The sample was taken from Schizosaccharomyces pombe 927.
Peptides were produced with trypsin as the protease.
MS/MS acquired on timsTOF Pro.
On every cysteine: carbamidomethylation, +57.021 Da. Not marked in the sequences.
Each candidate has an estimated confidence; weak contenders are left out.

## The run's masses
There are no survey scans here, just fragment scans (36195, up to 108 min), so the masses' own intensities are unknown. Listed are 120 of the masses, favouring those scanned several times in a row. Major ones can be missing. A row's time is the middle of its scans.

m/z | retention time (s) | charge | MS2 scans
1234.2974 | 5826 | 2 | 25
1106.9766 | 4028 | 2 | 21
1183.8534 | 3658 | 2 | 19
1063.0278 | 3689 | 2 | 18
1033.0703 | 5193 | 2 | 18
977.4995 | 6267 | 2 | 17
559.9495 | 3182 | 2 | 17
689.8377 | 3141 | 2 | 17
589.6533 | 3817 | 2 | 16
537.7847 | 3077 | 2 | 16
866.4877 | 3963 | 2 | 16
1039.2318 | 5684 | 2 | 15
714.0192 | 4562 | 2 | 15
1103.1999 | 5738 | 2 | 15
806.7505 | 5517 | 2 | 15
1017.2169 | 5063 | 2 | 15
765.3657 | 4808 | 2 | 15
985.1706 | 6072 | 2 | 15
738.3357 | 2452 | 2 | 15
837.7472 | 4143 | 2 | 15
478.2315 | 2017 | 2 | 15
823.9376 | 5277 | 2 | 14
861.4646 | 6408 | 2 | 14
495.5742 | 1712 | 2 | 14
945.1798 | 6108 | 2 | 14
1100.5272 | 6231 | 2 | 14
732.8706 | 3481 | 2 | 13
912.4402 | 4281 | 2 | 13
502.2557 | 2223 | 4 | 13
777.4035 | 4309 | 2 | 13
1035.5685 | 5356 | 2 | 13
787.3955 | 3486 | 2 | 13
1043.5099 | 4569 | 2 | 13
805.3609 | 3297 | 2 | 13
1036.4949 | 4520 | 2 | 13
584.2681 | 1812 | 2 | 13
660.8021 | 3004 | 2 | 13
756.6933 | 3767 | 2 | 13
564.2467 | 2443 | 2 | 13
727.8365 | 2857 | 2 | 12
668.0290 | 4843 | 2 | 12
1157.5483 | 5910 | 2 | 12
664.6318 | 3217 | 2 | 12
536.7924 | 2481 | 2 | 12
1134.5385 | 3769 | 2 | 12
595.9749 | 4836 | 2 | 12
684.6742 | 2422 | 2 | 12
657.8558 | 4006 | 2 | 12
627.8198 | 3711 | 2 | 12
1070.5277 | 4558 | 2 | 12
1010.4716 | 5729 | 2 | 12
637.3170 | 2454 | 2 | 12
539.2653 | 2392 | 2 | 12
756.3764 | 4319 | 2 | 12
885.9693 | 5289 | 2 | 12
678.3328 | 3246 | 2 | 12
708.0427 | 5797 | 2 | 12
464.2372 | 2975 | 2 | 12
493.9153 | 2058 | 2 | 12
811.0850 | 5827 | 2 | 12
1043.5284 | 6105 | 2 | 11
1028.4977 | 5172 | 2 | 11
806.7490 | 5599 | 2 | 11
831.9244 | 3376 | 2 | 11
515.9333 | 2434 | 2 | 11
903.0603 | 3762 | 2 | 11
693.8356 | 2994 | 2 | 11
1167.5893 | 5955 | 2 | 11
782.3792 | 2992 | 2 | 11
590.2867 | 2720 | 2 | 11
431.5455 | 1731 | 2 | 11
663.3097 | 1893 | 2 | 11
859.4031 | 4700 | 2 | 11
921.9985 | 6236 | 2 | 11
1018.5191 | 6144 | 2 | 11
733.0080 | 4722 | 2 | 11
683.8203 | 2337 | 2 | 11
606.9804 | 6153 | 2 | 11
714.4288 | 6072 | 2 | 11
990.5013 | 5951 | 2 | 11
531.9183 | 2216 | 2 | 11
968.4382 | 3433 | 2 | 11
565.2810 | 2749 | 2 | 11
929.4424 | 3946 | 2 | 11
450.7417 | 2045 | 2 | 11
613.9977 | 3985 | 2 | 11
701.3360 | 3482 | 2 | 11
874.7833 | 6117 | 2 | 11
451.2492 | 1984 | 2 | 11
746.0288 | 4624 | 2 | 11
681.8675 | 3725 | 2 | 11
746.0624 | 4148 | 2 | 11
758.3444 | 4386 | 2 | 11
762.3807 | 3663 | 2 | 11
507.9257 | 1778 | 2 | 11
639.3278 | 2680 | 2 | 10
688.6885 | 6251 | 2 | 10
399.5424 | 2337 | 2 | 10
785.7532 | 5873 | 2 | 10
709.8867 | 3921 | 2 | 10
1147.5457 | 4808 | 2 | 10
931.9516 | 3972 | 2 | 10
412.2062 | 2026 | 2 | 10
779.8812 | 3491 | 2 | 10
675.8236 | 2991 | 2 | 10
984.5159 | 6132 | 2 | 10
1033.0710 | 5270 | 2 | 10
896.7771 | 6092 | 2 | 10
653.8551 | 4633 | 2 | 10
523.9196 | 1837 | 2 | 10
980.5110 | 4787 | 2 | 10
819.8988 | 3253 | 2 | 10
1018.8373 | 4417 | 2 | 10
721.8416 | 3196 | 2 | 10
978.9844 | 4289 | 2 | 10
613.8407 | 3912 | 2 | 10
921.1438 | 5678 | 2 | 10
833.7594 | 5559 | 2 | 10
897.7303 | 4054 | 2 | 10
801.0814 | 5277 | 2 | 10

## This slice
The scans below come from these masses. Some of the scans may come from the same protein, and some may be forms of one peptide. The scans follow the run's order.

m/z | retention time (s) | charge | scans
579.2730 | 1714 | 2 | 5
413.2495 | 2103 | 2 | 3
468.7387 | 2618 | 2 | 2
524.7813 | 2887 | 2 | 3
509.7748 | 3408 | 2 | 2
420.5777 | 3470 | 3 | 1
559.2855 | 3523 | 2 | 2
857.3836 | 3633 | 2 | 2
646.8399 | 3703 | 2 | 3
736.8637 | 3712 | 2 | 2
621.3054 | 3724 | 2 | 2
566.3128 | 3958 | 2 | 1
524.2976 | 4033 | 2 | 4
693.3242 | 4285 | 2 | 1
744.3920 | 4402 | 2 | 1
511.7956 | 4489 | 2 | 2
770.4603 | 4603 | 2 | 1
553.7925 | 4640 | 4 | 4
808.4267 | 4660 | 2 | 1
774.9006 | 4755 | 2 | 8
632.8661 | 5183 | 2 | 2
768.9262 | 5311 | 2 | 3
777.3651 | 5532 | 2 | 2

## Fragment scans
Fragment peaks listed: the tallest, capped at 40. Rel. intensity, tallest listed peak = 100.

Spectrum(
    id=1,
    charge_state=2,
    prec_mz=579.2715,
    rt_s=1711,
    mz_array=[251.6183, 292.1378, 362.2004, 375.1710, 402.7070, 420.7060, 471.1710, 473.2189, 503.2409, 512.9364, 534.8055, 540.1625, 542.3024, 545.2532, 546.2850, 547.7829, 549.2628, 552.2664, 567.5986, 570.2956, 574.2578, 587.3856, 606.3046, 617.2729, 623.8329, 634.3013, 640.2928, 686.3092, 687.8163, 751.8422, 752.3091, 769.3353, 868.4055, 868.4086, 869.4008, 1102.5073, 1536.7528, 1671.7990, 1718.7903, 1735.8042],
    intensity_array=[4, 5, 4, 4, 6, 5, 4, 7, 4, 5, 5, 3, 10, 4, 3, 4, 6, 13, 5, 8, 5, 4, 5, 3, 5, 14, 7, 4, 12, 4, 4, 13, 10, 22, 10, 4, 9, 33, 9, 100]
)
Matches: no confident match

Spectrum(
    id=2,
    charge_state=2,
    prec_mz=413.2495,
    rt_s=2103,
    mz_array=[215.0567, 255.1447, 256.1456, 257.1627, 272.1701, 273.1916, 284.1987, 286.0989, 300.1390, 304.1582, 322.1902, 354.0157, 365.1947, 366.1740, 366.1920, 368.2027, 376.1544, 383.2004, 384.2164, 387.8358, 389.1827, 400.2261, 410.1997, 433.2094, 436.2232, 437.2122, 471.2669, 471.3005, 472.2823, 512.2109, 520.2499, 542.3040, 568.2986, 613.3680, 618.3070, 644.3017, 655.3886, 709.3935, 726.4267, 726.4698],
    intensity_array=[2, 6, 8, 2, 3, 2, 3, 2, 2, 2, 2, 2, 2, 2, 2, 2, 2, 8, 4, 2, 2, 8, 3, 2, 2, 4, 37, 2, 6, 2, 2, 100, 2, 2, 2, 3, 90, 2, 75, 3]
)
Matches:
1) VALAAQPR: 0.99
Fragment matches: 542.3040 = y5; 655.3886 = y6; 726.4267 = y7; 471.2669 = y4; 400.2261 = y3; 383.2004 = y3-NH3; 255.1447 = y2-NH3; 272.1701 = y2; 284.1987 = b3; 709.3935 = y7-NH3

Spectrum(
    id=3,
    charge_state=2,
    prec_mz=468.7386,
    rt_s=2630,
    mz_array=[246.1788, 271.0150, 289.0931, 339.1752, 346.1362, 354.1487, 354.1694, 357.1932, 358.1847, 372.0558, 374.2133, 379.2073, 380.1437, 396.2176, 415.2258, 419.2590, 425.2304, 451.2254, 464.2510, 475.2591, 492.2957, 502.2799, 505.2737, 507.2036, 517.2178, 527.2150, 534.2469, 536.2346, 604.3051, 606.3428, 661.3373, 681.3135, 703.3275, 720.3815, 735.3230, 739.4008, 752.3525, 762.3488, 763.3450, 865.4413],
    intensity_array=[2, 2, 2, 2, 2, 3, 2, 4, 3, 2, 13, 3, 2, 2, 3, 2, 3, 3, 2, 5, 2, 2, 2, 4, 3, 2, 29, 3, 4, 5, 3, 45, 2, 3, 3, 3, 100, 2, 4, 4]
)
Matches:
1) ALAFCQAR: 0.99
Fragment matches: 752.3525 = y6; 681.3135 = y5; 534.2469 = y4; 374.2133 = y3; 357.1932 = y3-NH3; 507.2036 = int(AFCQ); 865.4413 = y7; 517.2178 = y4-NH3; 735.3230 = y6-NH3; 762.3488 = b7

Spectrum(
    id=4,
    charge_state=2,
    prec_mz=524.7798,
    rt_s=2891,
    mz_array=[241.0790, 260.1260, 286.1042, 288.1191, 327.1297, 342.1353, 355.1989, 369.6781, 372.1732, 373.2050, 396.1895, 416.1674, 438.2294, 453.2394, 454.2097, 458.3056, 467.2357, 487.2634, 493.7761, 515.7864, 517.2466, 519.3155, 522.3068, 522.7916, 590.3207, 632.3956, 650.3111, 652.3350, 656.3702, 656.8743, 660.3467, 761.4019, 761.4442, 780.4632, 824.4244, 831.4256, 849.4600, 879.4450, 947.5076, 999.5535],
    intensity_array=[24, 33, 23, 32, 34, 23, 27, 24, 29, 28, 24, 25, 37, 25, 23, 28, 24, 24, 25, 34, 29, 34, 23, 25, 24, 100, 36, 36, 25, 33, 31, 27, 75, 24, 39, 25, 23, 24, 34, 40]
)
Matches:
1) TGEELTSAIK: 0.90
Fragment matches: 632.3956 = y6; 761.4442 = y7; 947.5076 = y9; 519.3155 = y5; 260.1260 = a3; 288.1191 = b3

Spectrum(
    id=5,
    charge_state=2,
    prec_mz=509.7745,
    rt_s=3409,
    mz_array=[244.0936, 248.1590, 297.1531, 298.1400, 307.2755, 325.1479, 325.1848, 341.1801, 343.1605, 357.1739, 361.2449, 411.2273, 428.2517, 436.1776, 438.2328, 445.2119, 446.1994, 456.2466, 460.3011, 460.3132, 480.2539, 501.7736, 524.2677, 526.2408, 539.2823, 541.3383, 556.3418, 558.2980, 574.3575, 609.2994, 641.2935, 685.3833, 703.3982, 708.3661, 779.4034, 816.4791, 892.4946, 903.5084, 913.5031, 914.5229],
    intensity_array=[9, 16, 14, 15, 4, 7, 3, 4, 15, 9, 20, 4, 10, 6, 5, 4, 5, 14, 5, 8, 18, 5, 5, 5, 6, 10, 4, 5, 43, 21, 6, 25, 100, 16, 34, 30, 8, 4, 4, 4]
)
Matches:
1) DSLENVITK: 0.99
Fragment matches: 703.3982 = y6; 574.3575 = y5; 816.4791 = y7; 685.3833 = y6-H2O; 361.2449 = y3; 248.1590 = y2; 298.1400 = b3-H2O; 343.1605 = int(ENV); 456.2466 = int(LENV); 428.2517 = int(NVIT); 357.1739 = int(LEN); 244.0936 = int(EN); 460.3132 = y4; 325.1479 = int(ENV-H2O); 556.3418 = y5-H2O; 903.5084 = y8

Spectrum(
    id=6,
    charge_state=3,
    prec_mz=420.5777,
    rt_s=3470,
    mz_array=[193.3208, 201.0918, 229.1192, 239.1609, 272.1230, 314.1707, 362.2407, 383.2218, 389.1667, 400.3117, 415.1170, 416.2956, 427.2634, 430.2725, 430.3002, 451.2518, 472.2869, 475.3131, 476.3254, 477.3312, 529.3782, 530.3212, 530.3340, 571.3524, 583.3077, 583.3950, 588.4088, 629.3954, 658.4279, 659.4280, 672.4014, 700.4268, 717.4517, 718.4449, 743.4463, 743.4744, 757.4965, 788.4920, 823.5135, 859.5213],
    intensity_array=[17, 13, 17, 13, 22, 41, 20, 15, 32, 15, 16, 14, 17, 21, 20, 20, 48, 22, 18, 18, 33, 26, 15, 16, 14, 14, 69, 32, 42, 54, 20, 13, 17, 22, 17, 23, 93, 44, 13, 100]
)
Matches:
1) ATDIAAELISKK: 0.90
Fragment matches: 859.5213 = y8; 588.4088 = y5; 788.4920 = y7; 314.1707 = int(AEL); 272.1230 = int(AAE); 430.2725 = y8^2; 362.2407 = y3; 717.4517 = y6; 700.4268 = y6-NH3

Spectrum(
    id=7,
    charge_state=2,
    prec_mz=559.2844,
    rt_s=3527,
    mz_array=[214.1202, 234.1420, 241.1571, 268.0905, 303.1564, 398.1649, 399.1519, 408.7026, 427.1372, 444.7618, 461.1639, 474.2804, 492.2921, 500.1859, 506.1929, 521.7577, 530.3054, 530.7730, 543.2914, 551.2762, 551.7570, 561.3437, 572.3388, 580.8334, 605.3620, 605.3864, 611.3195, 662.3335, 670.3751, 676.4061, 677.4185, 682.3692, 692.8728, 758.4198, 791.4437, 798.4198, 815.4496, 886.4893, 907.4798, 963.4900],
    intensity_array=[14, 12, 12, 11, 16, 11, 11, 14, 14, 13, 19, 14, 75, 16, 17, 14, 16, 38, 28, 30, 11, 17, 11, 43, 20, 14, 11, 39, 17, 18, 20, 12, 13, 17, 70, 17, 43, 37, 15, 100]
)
Matches:
1) GPGDDAIFVAR: 0.90
Fragment matches: 963.4900 = y9; 492.2921 = y4; 791.4437 = y7; 530.7730 = y10^2; 676.4061 = y6; 474.2804 = y4-H2O; 605.3864 = y5

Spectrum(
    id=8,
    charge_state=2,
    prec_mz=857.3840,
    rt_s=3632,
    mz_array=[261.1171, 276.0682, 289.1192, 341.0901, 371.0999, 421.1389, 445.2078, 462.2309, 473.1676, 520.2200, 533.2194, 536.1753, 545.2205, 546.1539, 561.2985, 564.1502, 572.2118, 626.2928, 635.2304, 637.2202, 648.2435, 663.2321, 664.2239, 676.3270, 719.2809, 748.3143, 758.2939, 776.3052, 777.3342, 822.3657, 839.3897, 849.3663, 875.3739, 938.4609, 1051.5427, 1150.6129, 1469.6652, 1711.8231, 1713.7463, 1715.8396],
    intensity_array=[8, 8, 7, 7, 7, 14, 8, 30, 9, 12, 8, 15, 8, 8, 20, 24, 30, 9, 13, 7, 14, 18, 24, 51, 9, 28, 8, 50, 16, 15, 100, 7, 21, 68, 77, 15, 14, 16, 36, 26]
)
Matches:
1) GADCCVLVYDVNNSK: 0.99
Fragment matches: 839.3897 = y7; 1051.5427 = y9; 938.4609 = y8; 676.3270 = y6; 776.3052 = b7; 462.2309 = y4; 748.3143 = a7; 564.1502 = b5; 875.3739 = b8; 561.2985 = y5; 822.3657 = y7-NH3; 1150.6129 = y10; 533.2194 = int(CCVL); 758.2939 = b7-H2O; 445.2078 = y4-NH3

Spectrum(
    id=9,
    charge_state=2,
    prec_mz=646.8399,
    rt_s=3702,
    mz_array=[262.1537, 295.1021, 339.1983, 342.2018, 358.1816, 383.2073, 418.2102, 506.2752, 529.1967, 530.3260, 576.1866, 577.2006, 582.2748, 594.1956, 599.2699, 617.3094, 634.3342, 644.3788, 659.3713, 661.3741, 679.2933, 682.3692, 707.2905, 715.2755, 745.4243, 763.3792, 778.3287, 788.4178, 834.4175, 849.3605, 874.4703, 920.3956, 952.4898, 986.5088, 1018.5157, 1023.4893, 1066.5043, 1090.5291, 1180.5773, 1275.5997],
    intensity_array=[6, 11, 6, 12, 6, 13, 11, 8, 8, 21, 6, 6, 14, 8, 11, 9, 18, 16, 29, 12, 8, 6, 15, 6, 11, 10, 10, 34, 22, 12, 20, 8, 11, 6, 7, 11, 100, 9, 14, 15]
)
Matches:
1) IIDYEEGLAAAK: 0.90
Fragment matches: 1066.5043 = y10; 788.4178 = y8; 659.3713 = y7; 530.3260 = y6; 342.2018 = b3

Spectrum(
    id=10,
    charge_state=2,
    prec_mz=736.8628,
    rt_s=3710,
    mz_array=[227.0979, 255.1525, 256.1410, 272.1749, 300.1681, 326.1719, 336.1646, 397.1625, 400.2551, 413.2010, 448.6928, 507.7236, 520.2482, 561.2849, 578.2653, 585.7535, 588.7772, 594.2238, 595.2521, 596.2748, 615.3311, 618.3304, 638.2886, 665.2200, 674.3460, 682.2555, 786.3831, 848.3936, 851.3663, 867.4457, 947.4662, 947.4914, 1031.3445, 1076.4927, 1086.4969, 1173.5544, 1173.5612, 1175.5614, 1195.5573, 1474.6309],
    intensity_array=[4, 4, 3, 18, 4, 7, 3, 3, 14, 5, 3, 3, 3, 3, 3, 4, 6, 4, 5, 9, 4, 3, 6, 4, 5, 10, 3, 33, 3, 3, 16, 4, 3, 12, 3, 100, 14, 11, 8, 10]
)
Matches:
1) WLPEVSSNCPGVK: 0.90
Fragment matches: 1173.5544 = y11; 848.3936 = y8; 272.1749 = a2; 947.4662 = y9; 400.2551 = y4; 1076.4927 = y10; 326.1719 = int(PEV); 413.2010 = int(PEVS); 300.1681 = b2; 578.2653 = y11-H2O^2

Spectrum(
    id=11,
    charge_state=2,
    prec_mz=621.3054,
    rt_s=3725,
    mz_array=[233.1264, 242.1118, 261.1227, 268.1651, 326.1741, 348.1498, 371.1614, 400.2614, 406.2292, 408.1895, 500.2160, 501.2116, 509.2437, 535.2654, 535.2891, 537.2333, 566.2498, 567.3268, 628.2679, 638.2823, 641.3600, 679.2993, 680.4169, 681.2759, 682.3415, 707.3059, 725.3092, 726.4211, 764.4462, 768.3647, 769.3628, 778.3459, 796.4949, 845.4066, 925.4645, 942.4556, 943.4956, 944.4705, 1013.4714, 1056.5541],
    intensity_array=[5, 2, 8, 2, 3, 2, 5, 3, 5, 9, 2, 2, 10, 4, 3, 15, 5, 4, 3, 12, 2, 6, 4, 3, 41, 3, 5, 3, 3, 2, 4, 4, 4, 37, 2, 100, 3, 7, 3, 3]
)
Matches:
1) GEIPYFETSAK: 0.99
Fragment matches: 942.4556 = y8; 682.3415 = y6; 845.4066 = y7; 537.2333 = int(PYFE); 638.2823 = int(PYFET); 408.1895 = int(PYF); 261.1227 = int(PY); 406.2292 = y4; 233.1264 = int(PY-CO); 725.3092 = int(PYFETS); 535.2654 = y5

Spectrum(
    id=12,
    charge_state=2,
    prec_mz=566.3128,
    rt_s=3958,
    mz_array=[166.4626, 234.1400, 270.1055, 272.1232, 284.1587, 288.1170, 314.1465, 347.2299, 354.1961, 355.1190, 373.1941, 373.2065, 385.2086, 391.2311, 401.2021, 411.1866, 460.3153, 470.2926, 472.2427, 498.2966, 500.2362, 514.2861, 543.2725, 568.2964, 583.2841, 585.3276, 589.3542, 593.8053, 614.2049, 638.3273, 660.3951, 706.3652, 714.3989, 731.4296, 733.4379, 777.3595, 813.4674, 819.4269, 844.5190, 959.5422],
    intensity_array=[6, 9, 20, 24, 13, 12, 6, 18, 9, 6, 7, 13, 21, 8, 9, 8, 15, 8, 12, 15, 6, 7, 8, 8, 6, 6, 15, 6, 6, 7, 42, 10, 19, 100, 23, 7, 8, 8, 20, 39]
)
Relative to scan 6, this peptide measures about 128.10 Da lighter. Moved by the same mass: that scan's y5 to 460.3153 (y4 here), y6 to 589.3542 (y5 here), y7 to 660.3951 (y6 here), y8 to 731.4296 (y7 here).
Matches:
1) ATDIAAELISK: 0.99
Fragment matches: 731.4296 = y7; 660.3951 = y6; 959.5422 = y9; 272.1232 = int(AAE); 385.2086 = int(IAAE); 844.5190 = y8; 270.1055 = b3-H2O; 714.3989 = y7-NH3; 347.2299 = y3; 460.3153 = y4; 589.3542 = y5; 373.2065 = a4; 288.1170 = b3; 472.2427 = b5; 401.2021 = b4; 543.2725 = b6

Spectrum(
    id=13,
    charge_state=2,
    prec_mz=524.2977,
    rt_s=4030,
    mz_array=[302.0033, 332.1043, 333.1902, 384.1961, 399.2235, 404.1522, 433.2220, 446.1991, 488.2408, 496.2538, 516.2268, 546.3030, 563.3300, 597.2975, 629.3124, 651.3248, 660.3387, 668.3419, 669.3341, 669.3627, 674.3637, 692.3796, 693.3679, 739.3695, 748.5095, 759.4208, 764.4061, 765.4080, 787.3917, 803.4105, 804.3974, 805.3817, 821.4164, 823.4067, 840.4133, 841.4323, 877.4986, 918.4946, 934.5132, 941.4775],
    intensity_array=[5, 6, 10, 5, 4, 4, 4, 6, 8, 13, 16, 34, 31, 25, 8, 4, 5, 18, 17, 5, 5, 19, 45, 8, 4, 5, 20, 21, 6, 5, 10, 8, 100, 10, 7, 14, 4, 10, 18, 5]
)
Matches:
1) LGLAFSGGGLR: 0.85
2) LGIAFSGGGLR: 0.10
The I/L forms fit the peaks equally well.
Fragment matches (best match): 693.3679 = y7; 546.3030 = y6; 764.4061 = y8; 934.5132 = y10; 877.4986 = y9

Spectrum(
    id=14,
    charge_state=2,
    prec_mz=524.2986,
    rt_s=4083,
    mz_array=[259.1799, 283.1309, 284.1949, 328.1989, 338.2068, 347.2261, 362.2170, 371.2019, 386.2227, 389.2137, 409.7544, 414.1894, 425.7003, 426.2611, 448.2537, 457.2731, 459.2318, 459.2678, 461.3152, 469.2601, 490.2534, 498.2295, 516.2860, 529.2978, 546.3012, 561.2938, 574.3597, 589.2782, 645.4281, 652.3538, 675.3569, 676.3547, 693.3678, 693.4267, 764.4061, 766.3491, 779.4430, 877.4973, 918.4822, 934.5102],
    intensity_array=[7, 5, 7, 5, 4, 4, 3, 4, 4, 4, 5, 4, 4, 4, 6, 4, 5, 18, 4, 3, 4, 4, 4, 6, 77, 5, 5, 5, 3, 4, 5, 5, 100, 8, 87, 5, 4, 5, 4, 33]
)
The same precursor as scan 13. The peaks in common include scan 13's y6, y7, y8, y9 and y10.
Matches:
1) LGLAFSGGGLR: 0.85
2) LGIAFSGGGLR: 0.10
The I/L forms fit the peaks equally well.
Fragment matches (best match): 693.3678 = y7; 764.4061 = y8; 546.3012 = y6; 934.5102 = y10; 459.2678 = y5; 284.1949 = b3; 877.4973 = y9; 675.3569 = y7-H2O; 328.1989 = y3-NH3

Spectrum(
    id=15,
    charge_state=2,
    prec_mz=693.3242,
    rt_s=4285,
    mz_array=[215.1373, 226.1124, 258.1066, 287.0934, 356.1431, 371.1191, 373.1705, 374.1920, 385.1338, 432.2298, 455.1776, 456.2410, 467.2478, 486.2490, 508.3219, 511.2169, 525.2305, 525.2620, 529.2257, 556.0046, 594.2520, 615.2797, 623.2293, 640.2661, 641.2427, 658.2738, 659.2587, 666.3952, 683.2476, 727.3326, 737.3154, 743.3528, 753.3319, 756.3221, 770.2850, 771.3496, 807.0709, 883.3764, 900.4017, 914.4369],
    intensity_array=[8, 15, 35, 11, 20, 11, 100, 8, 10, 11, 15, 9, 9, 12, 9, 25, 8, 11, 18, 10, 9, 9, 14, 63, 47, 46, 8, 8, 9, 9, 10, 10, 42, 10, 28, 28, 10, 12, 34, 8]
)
Matches:
1) EIDNGEIEIPQE: 0.99
Fragment matches: 373.1705 = y3; 640.2661 = b6-H2O; 641.2427 = b6-NH3; 658.2738 = b6; 753.3319 = b7-H2O; 258.1066 = y2-H2O; 900.4017 = b8; 771.3496 = b7; 511.2169 = b5-H2O; 356.1431 = y3-NH3; 529.2257 = b5; 455.1776 = b4-NH3; 883.3764 = b8-NH3; 486.2490 = y4; 743.3528 = a7; 914.4369 = y8; 215.1373 = a2

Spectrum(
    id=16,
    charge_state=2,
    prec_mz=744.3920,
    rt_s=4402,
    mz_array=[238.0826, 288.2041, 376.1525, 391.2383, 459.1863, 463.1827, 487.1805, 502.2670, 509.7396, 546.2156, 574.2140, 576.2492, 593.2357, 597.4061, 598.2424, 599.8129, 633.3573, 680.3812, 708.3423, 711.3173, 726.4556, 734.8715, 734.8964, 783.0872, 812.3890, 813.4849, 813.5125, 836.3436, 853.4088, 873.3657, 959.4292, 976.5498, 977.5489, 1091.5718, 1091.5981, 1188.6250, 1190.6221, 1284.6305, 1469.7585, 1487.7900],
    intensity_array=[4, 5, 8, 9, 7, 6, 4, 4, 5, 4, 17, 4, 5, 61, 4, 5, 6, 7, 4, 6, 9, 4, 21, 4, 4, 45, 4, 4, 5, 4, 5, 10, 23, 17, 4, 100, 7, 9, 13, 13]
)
Matches:
1) GLEPDYSEPVILR: 0.99
Fragment matches: 1188.6250 = y10; 597.4061 = y5; 813.4849 = y7; 1091.5718 = y9; 976.5498 = y8; 726.4556 = y6; 376.1525 = int(PDY); 463.1827 = int(PDYS); 288.2041 = y2; 873.3657 = b8-H2O

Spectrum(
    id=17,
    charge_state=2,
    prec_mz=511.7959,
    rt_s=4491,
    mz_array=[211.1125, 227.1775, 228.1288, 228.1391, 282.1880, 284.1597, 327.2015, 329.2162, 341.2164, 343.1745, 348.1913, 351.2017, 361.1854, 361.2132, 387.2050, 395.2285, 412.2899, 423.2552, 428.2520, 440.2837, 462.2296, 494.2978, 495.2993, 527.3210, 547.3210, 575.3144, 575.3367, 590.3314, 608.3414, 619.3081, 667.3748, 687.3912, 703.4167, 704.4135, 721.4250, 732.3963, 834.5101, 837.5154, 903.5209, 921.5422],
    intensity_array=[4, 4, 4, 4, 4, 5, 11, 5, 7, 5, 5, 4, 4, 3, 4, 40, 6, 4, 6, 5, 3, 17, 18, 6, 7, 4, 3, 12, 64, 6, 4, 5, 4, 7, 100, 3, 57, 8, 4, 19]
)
Matches:
1) TSLLNVFTK: 0.99
Fragment matches: 721.4250 = y6; 608.3414 = y5; 834.5101 = y7; 395.2285 = y3; 921.5422 = y8; 494.2978 = y4; 590.3314 = y5-H2O; 327.2015 = int(LNV); 341.2164 = int(LLN); 428.2520 = int(SLLN); 284.1597 = b3-H2O; 440.2837 = int(LLNV); 348.1913 = int(VFT); 703.4167 = y6-H2O; 227.1775 = int(LL); 361.1854 = int(NVF); 361.2132 = y6^2

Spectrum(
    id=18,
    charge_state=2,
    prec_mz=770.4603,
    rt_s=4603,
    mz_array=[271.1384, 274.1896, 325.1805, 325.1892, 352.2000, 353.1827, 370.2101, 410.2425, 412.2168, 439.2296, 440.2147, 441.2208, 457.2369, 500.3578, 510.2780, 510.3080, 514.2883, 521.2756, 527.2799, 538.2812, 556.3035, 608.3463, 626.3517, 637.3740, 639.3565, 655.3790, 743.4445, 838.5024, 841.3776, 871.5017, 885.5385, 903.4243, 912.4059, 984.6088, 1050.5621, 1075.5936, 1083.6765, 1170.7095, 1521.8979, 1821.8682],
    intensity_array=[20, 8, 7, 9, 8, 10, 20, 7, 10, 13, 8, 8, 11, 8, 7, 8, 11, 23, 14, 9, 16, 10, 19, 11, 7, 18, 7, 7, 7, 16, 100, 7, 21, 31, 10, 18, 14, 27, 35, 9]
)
Matches:
1) QAAVSVVPSASALVIK: 0.90
Fragment matches: 885.5385 = y9; 984.6088 = y10; 1170.7095 = y12; 370.2101 = b4; 271.1384 = b3; 655.3790 = b7; 556.3035 = b6; 527.2799 = int(PSASAL); 1083.6765 = y11; 439.2296 = b5-H2O; 457.2369 = b5; 637.3740 = b7-H2O; 1050.5621 = b12-H2O; 353.1827 = b4-NH3; 352.2000 = b4-H2O; 440.2147 = b5-NH3

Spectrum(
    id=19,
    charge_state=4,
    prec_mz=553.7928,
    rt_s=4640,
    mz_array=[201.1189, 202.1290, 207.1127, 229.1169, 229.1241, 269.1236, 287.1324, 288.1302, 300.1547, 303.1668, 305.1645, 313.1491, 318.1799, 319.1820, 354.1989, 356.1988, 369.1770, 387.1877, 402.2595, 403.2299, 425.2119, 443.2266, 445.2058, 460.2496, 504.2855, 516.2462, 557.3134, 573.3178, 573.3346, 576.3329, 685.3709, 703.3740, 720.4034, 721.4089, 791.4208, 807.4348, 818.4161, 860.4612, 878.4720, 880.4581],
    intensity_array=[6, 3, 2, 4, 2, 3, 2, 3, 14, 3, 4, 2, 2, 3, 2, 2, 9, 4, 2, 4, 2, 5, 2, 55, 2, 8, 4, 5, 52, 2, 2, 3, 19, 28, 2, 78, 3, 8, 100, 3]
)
Matches: unidentified

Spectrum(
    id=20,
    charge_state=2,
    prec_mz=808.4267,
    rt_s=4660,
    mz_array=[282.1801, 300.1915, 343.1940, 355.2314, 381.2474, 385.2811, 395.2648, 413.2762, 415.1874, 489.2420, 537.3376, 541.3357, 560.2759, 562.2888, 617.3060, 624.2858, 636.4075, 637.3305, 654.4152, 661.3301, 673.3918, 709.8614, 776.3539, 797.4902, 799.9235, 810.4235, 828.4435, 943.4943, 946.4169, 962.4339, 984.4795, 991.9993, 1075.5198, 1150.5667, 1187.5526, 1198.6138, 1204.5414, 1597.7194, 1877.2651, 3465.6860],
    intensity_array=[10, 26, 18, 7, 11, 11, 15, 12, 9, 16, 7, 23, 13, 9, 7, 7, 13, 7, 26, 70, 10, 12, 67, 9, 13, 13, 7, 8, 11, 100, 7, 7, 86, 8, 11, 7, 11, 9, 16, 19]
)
Matches:
1) VVTLQLWDTAGQER: 0.99
Fragment matches: 962.4339 = y8; 1075.5198 = y9; 661.3301 = y6; 776.3539 = y7; 654.4152 = b6; 300.1915 = b3; 541.3357 = b5; 489.2420 = y4; 395.2648 = b4-H2O; 636.4075 = b6-H2O; 560.2759 = y5; 413.2762 = b4; 385.2811 = a4; 282.1801 = b3-H2O; 355.2314 = int(LQL)

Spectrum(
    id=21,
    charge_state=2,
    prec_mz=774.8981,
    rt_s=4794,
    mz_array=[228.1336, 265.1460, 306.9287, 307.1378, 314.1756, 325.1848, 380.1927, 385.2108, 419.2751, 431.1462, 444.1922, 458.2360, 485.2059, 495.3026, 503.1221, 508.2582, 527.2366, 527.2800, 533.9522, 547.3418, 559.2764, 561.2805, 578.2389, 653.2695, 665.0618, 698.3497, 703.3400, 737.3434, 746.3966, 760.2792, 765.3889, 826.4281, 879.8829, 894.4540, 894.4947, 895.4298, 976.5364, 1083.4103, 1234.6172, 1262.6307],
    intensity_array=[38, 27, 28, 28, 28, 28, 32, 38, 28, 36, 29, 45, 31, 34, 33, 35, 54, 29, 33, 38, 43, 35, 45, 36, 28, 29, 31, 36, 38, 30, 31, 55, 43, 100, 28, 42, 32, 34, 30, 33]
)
Matches:
1) EAINVQEAFETVAK: 0.60
Fragment matches: 894.4540 = y8; 527.2800 = b5; 314.1756 = b3

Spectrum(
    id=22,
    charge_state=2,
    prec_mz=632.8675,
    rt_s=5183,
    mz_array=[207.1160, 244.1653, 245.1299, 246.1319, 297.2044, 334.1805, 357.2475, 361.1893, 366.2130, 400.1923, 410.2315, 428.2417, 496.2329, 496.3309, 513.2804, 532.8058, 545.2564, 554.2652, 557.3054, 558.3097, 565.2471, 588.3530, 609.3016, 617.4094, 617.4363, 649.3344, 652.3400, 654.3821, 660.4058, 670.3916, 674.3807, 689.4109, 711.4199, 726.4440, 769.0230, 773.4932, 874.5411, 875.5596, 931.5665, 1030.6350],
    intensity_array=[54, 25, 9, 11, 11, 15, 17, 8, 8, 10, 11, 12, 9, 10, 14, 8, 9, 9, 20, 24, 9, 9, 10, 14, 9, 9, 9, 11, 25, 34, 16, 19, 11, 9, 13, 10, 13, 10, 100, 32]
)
Matches:
1) SFVGTGVLFLPK: 0.99
Fragment matches: 931.5665 = y9; 207.1160 = a2; 1030.6350 = y10; 244.1653 = y2; 357.2475 = y3; 334.1805 = b3; 617.4094 = y5; 874.5411 = y8; 773.4932 = y7

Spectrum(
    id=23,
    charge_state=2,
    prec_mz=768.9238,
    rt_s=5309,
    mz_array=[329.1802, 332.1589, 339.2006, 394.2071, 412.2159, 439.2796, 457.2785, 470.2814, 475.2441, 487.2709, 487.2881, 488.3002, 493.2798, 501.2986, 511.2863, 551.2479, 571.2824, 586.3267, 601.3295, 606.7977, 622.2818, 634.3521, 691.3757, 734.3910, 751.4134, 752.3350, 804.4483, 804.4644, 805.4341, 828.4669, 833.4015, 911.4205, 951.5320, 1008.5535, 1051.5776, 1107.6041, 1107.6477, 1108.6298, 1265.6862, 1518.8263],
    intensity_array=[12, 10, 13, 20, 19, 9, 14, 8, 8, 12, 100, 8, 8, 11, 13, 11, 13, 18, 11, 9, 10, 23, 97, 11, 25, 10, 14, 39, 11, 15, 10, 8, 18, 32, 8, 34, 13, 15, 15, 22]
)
Matches:
1) TGIGTVGFIGFPSVGK: 0.99
Fragment matches: 487.2881 = y5; 691.3757 = y7; 804.4644 = y8; 1107.6041 = y11; 1008.5535 = y10; 634.3521 = y6; 412.2159 = b5-H2O; 586.3267 = b7; 951.5320 = y9; 1265.6862 = y13; 828.4669 = b9-H2O; 511.2863 = b6-H2O; 329.1802 = b4; 332.1589 = int(FPS)

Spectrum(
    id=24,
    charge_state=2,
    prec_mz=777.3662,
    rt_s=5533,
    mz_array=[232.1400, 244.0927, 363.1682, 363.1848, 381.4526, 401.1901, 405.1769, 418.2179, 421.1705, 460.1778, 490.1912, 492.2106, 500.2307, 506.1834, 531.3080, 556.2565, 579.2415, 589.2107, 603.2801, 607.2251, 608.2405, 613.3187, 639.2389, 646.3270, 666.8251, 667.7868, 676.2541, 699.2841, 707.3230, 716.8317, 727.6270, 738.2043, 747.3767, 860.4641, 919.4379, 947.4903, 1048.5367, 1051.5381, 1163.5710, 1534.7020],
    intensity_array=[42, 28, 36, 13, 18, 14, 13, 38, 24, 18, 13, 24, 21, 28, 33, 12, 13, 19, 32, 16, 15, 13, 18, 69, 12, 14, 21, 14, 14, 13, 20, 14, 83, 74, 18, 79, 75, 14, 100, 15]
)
Matches:
1) DAGFDTSLTDLWGR: 0.99
Fragment matches: 1163.5710 = y10; 747.3767 = y6; 947.4903 = y8; 1048.5367 = y9; 860.4641 = y7; 646.3270 = y5; 232.1400 = y2; 418.2179 = y3; 531.3080 = y4; 244.0927 = b3; 506.1834 = b5; 421.1705 = int(GFDT); 676.2541 = b7-H2O; 607.2251 = b6; 401.1901 = y3-NH3; 579.2415 = a6

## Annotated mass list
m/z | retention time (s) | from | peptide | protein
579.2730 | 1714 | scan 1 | unlabelled | -
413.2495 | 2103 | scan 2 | VALAAQPR | rho3
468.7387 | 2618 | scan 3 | ALAFCQAR | ypt7
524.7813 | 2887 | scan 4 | TGEELTSAIK | pdc101
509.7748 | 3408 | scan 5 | DSLENVITK | rho3
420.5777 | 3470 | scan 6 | ATDIAAELISKK | pdc101
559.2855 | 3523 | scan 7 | GPGDDAIFVAR | SPBPJ4664.04
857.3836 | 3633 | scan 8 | GADCCVLVYDVNNSK | ypt7
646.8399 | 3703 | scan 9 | IIDYEEGLAAAK | rho3
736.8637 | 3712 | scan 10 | WLPEVSSNCPGVK | rho3
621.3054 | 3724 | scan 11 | GEIPYFETSAK | ypt7
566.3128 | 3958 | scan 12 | ATDIAAELISK | pdc101
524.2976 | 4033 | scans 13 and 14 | LGLAFSGGGLR | plb3 (or a close relative)
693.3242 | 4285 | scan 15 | EIDNGEIEIPQE | rpl1201
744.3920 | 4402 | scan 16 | GLEPDYSEPVILR | SPAC9.07c
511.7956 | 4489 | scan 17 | TSLLNVFTK | rho3
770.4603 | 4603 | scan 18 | QAAVSVVPSASALVIK | rpl1201
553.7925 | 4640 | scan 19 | unlabelled | -
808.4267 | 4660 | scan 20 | VVTLQLWDTAGQER | ypt7
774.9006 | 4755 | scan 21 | EAINVQEAFETVAK (uncertain) | ypt7, if the peptide is right
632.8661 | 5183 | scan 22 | SFVGTGVLFLPK | avt3
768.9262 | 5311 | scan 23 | TGIGTVGFIGFPSVGK | SPAC9.07c
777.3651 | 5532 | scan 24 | DAGFDTSLTDLWGR | plb3

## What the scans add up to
- Scans 2, 5, 9, 10 and 17: 5 peptides of GTP-binding protein rho3 (rho3, O13928). These scans cover residues 27-35, 98-119, 142-153 and 181-188 of its 205 residues.
- Scans 3, 8, 11 and 20: 4 peptides of Ypt/Rab-type GTPase ypt7 (ypt7, O94655). These scans cover residues 56-69, 80-94 and 141-159 of its 205 residues. Scan 21 may belong here too.
- Scans 4, 6 and 12: 3 peptides of Probable pyruvate decarboxylase Pdc101 (pdc101, Q92345). These scans cover residues 204-215 and 516-525 of its 569 residues.
- Scans 13, 14 and 24: 2 peptides of Probable lysophospholipase 3 (plb3, O13857). These scans cover residues 134-144 and 238-251 of its 662 residues. 1 of the peptides could also come from a close relative.
- Scans 15 and 18: 2 peptides of Large ribosomal subunit protein uL11A (rpl1201, P0CT83). These scans cover residues 68-83 and 154-165 of its 165 residues.
- Scans 16 and 23: 2 peptides of Uncharacterized GTP-binding protein C9.07c (SPAC9.07c, Q9UT21). These scans cover residues 61-76 and 299-311 of its 366 residues.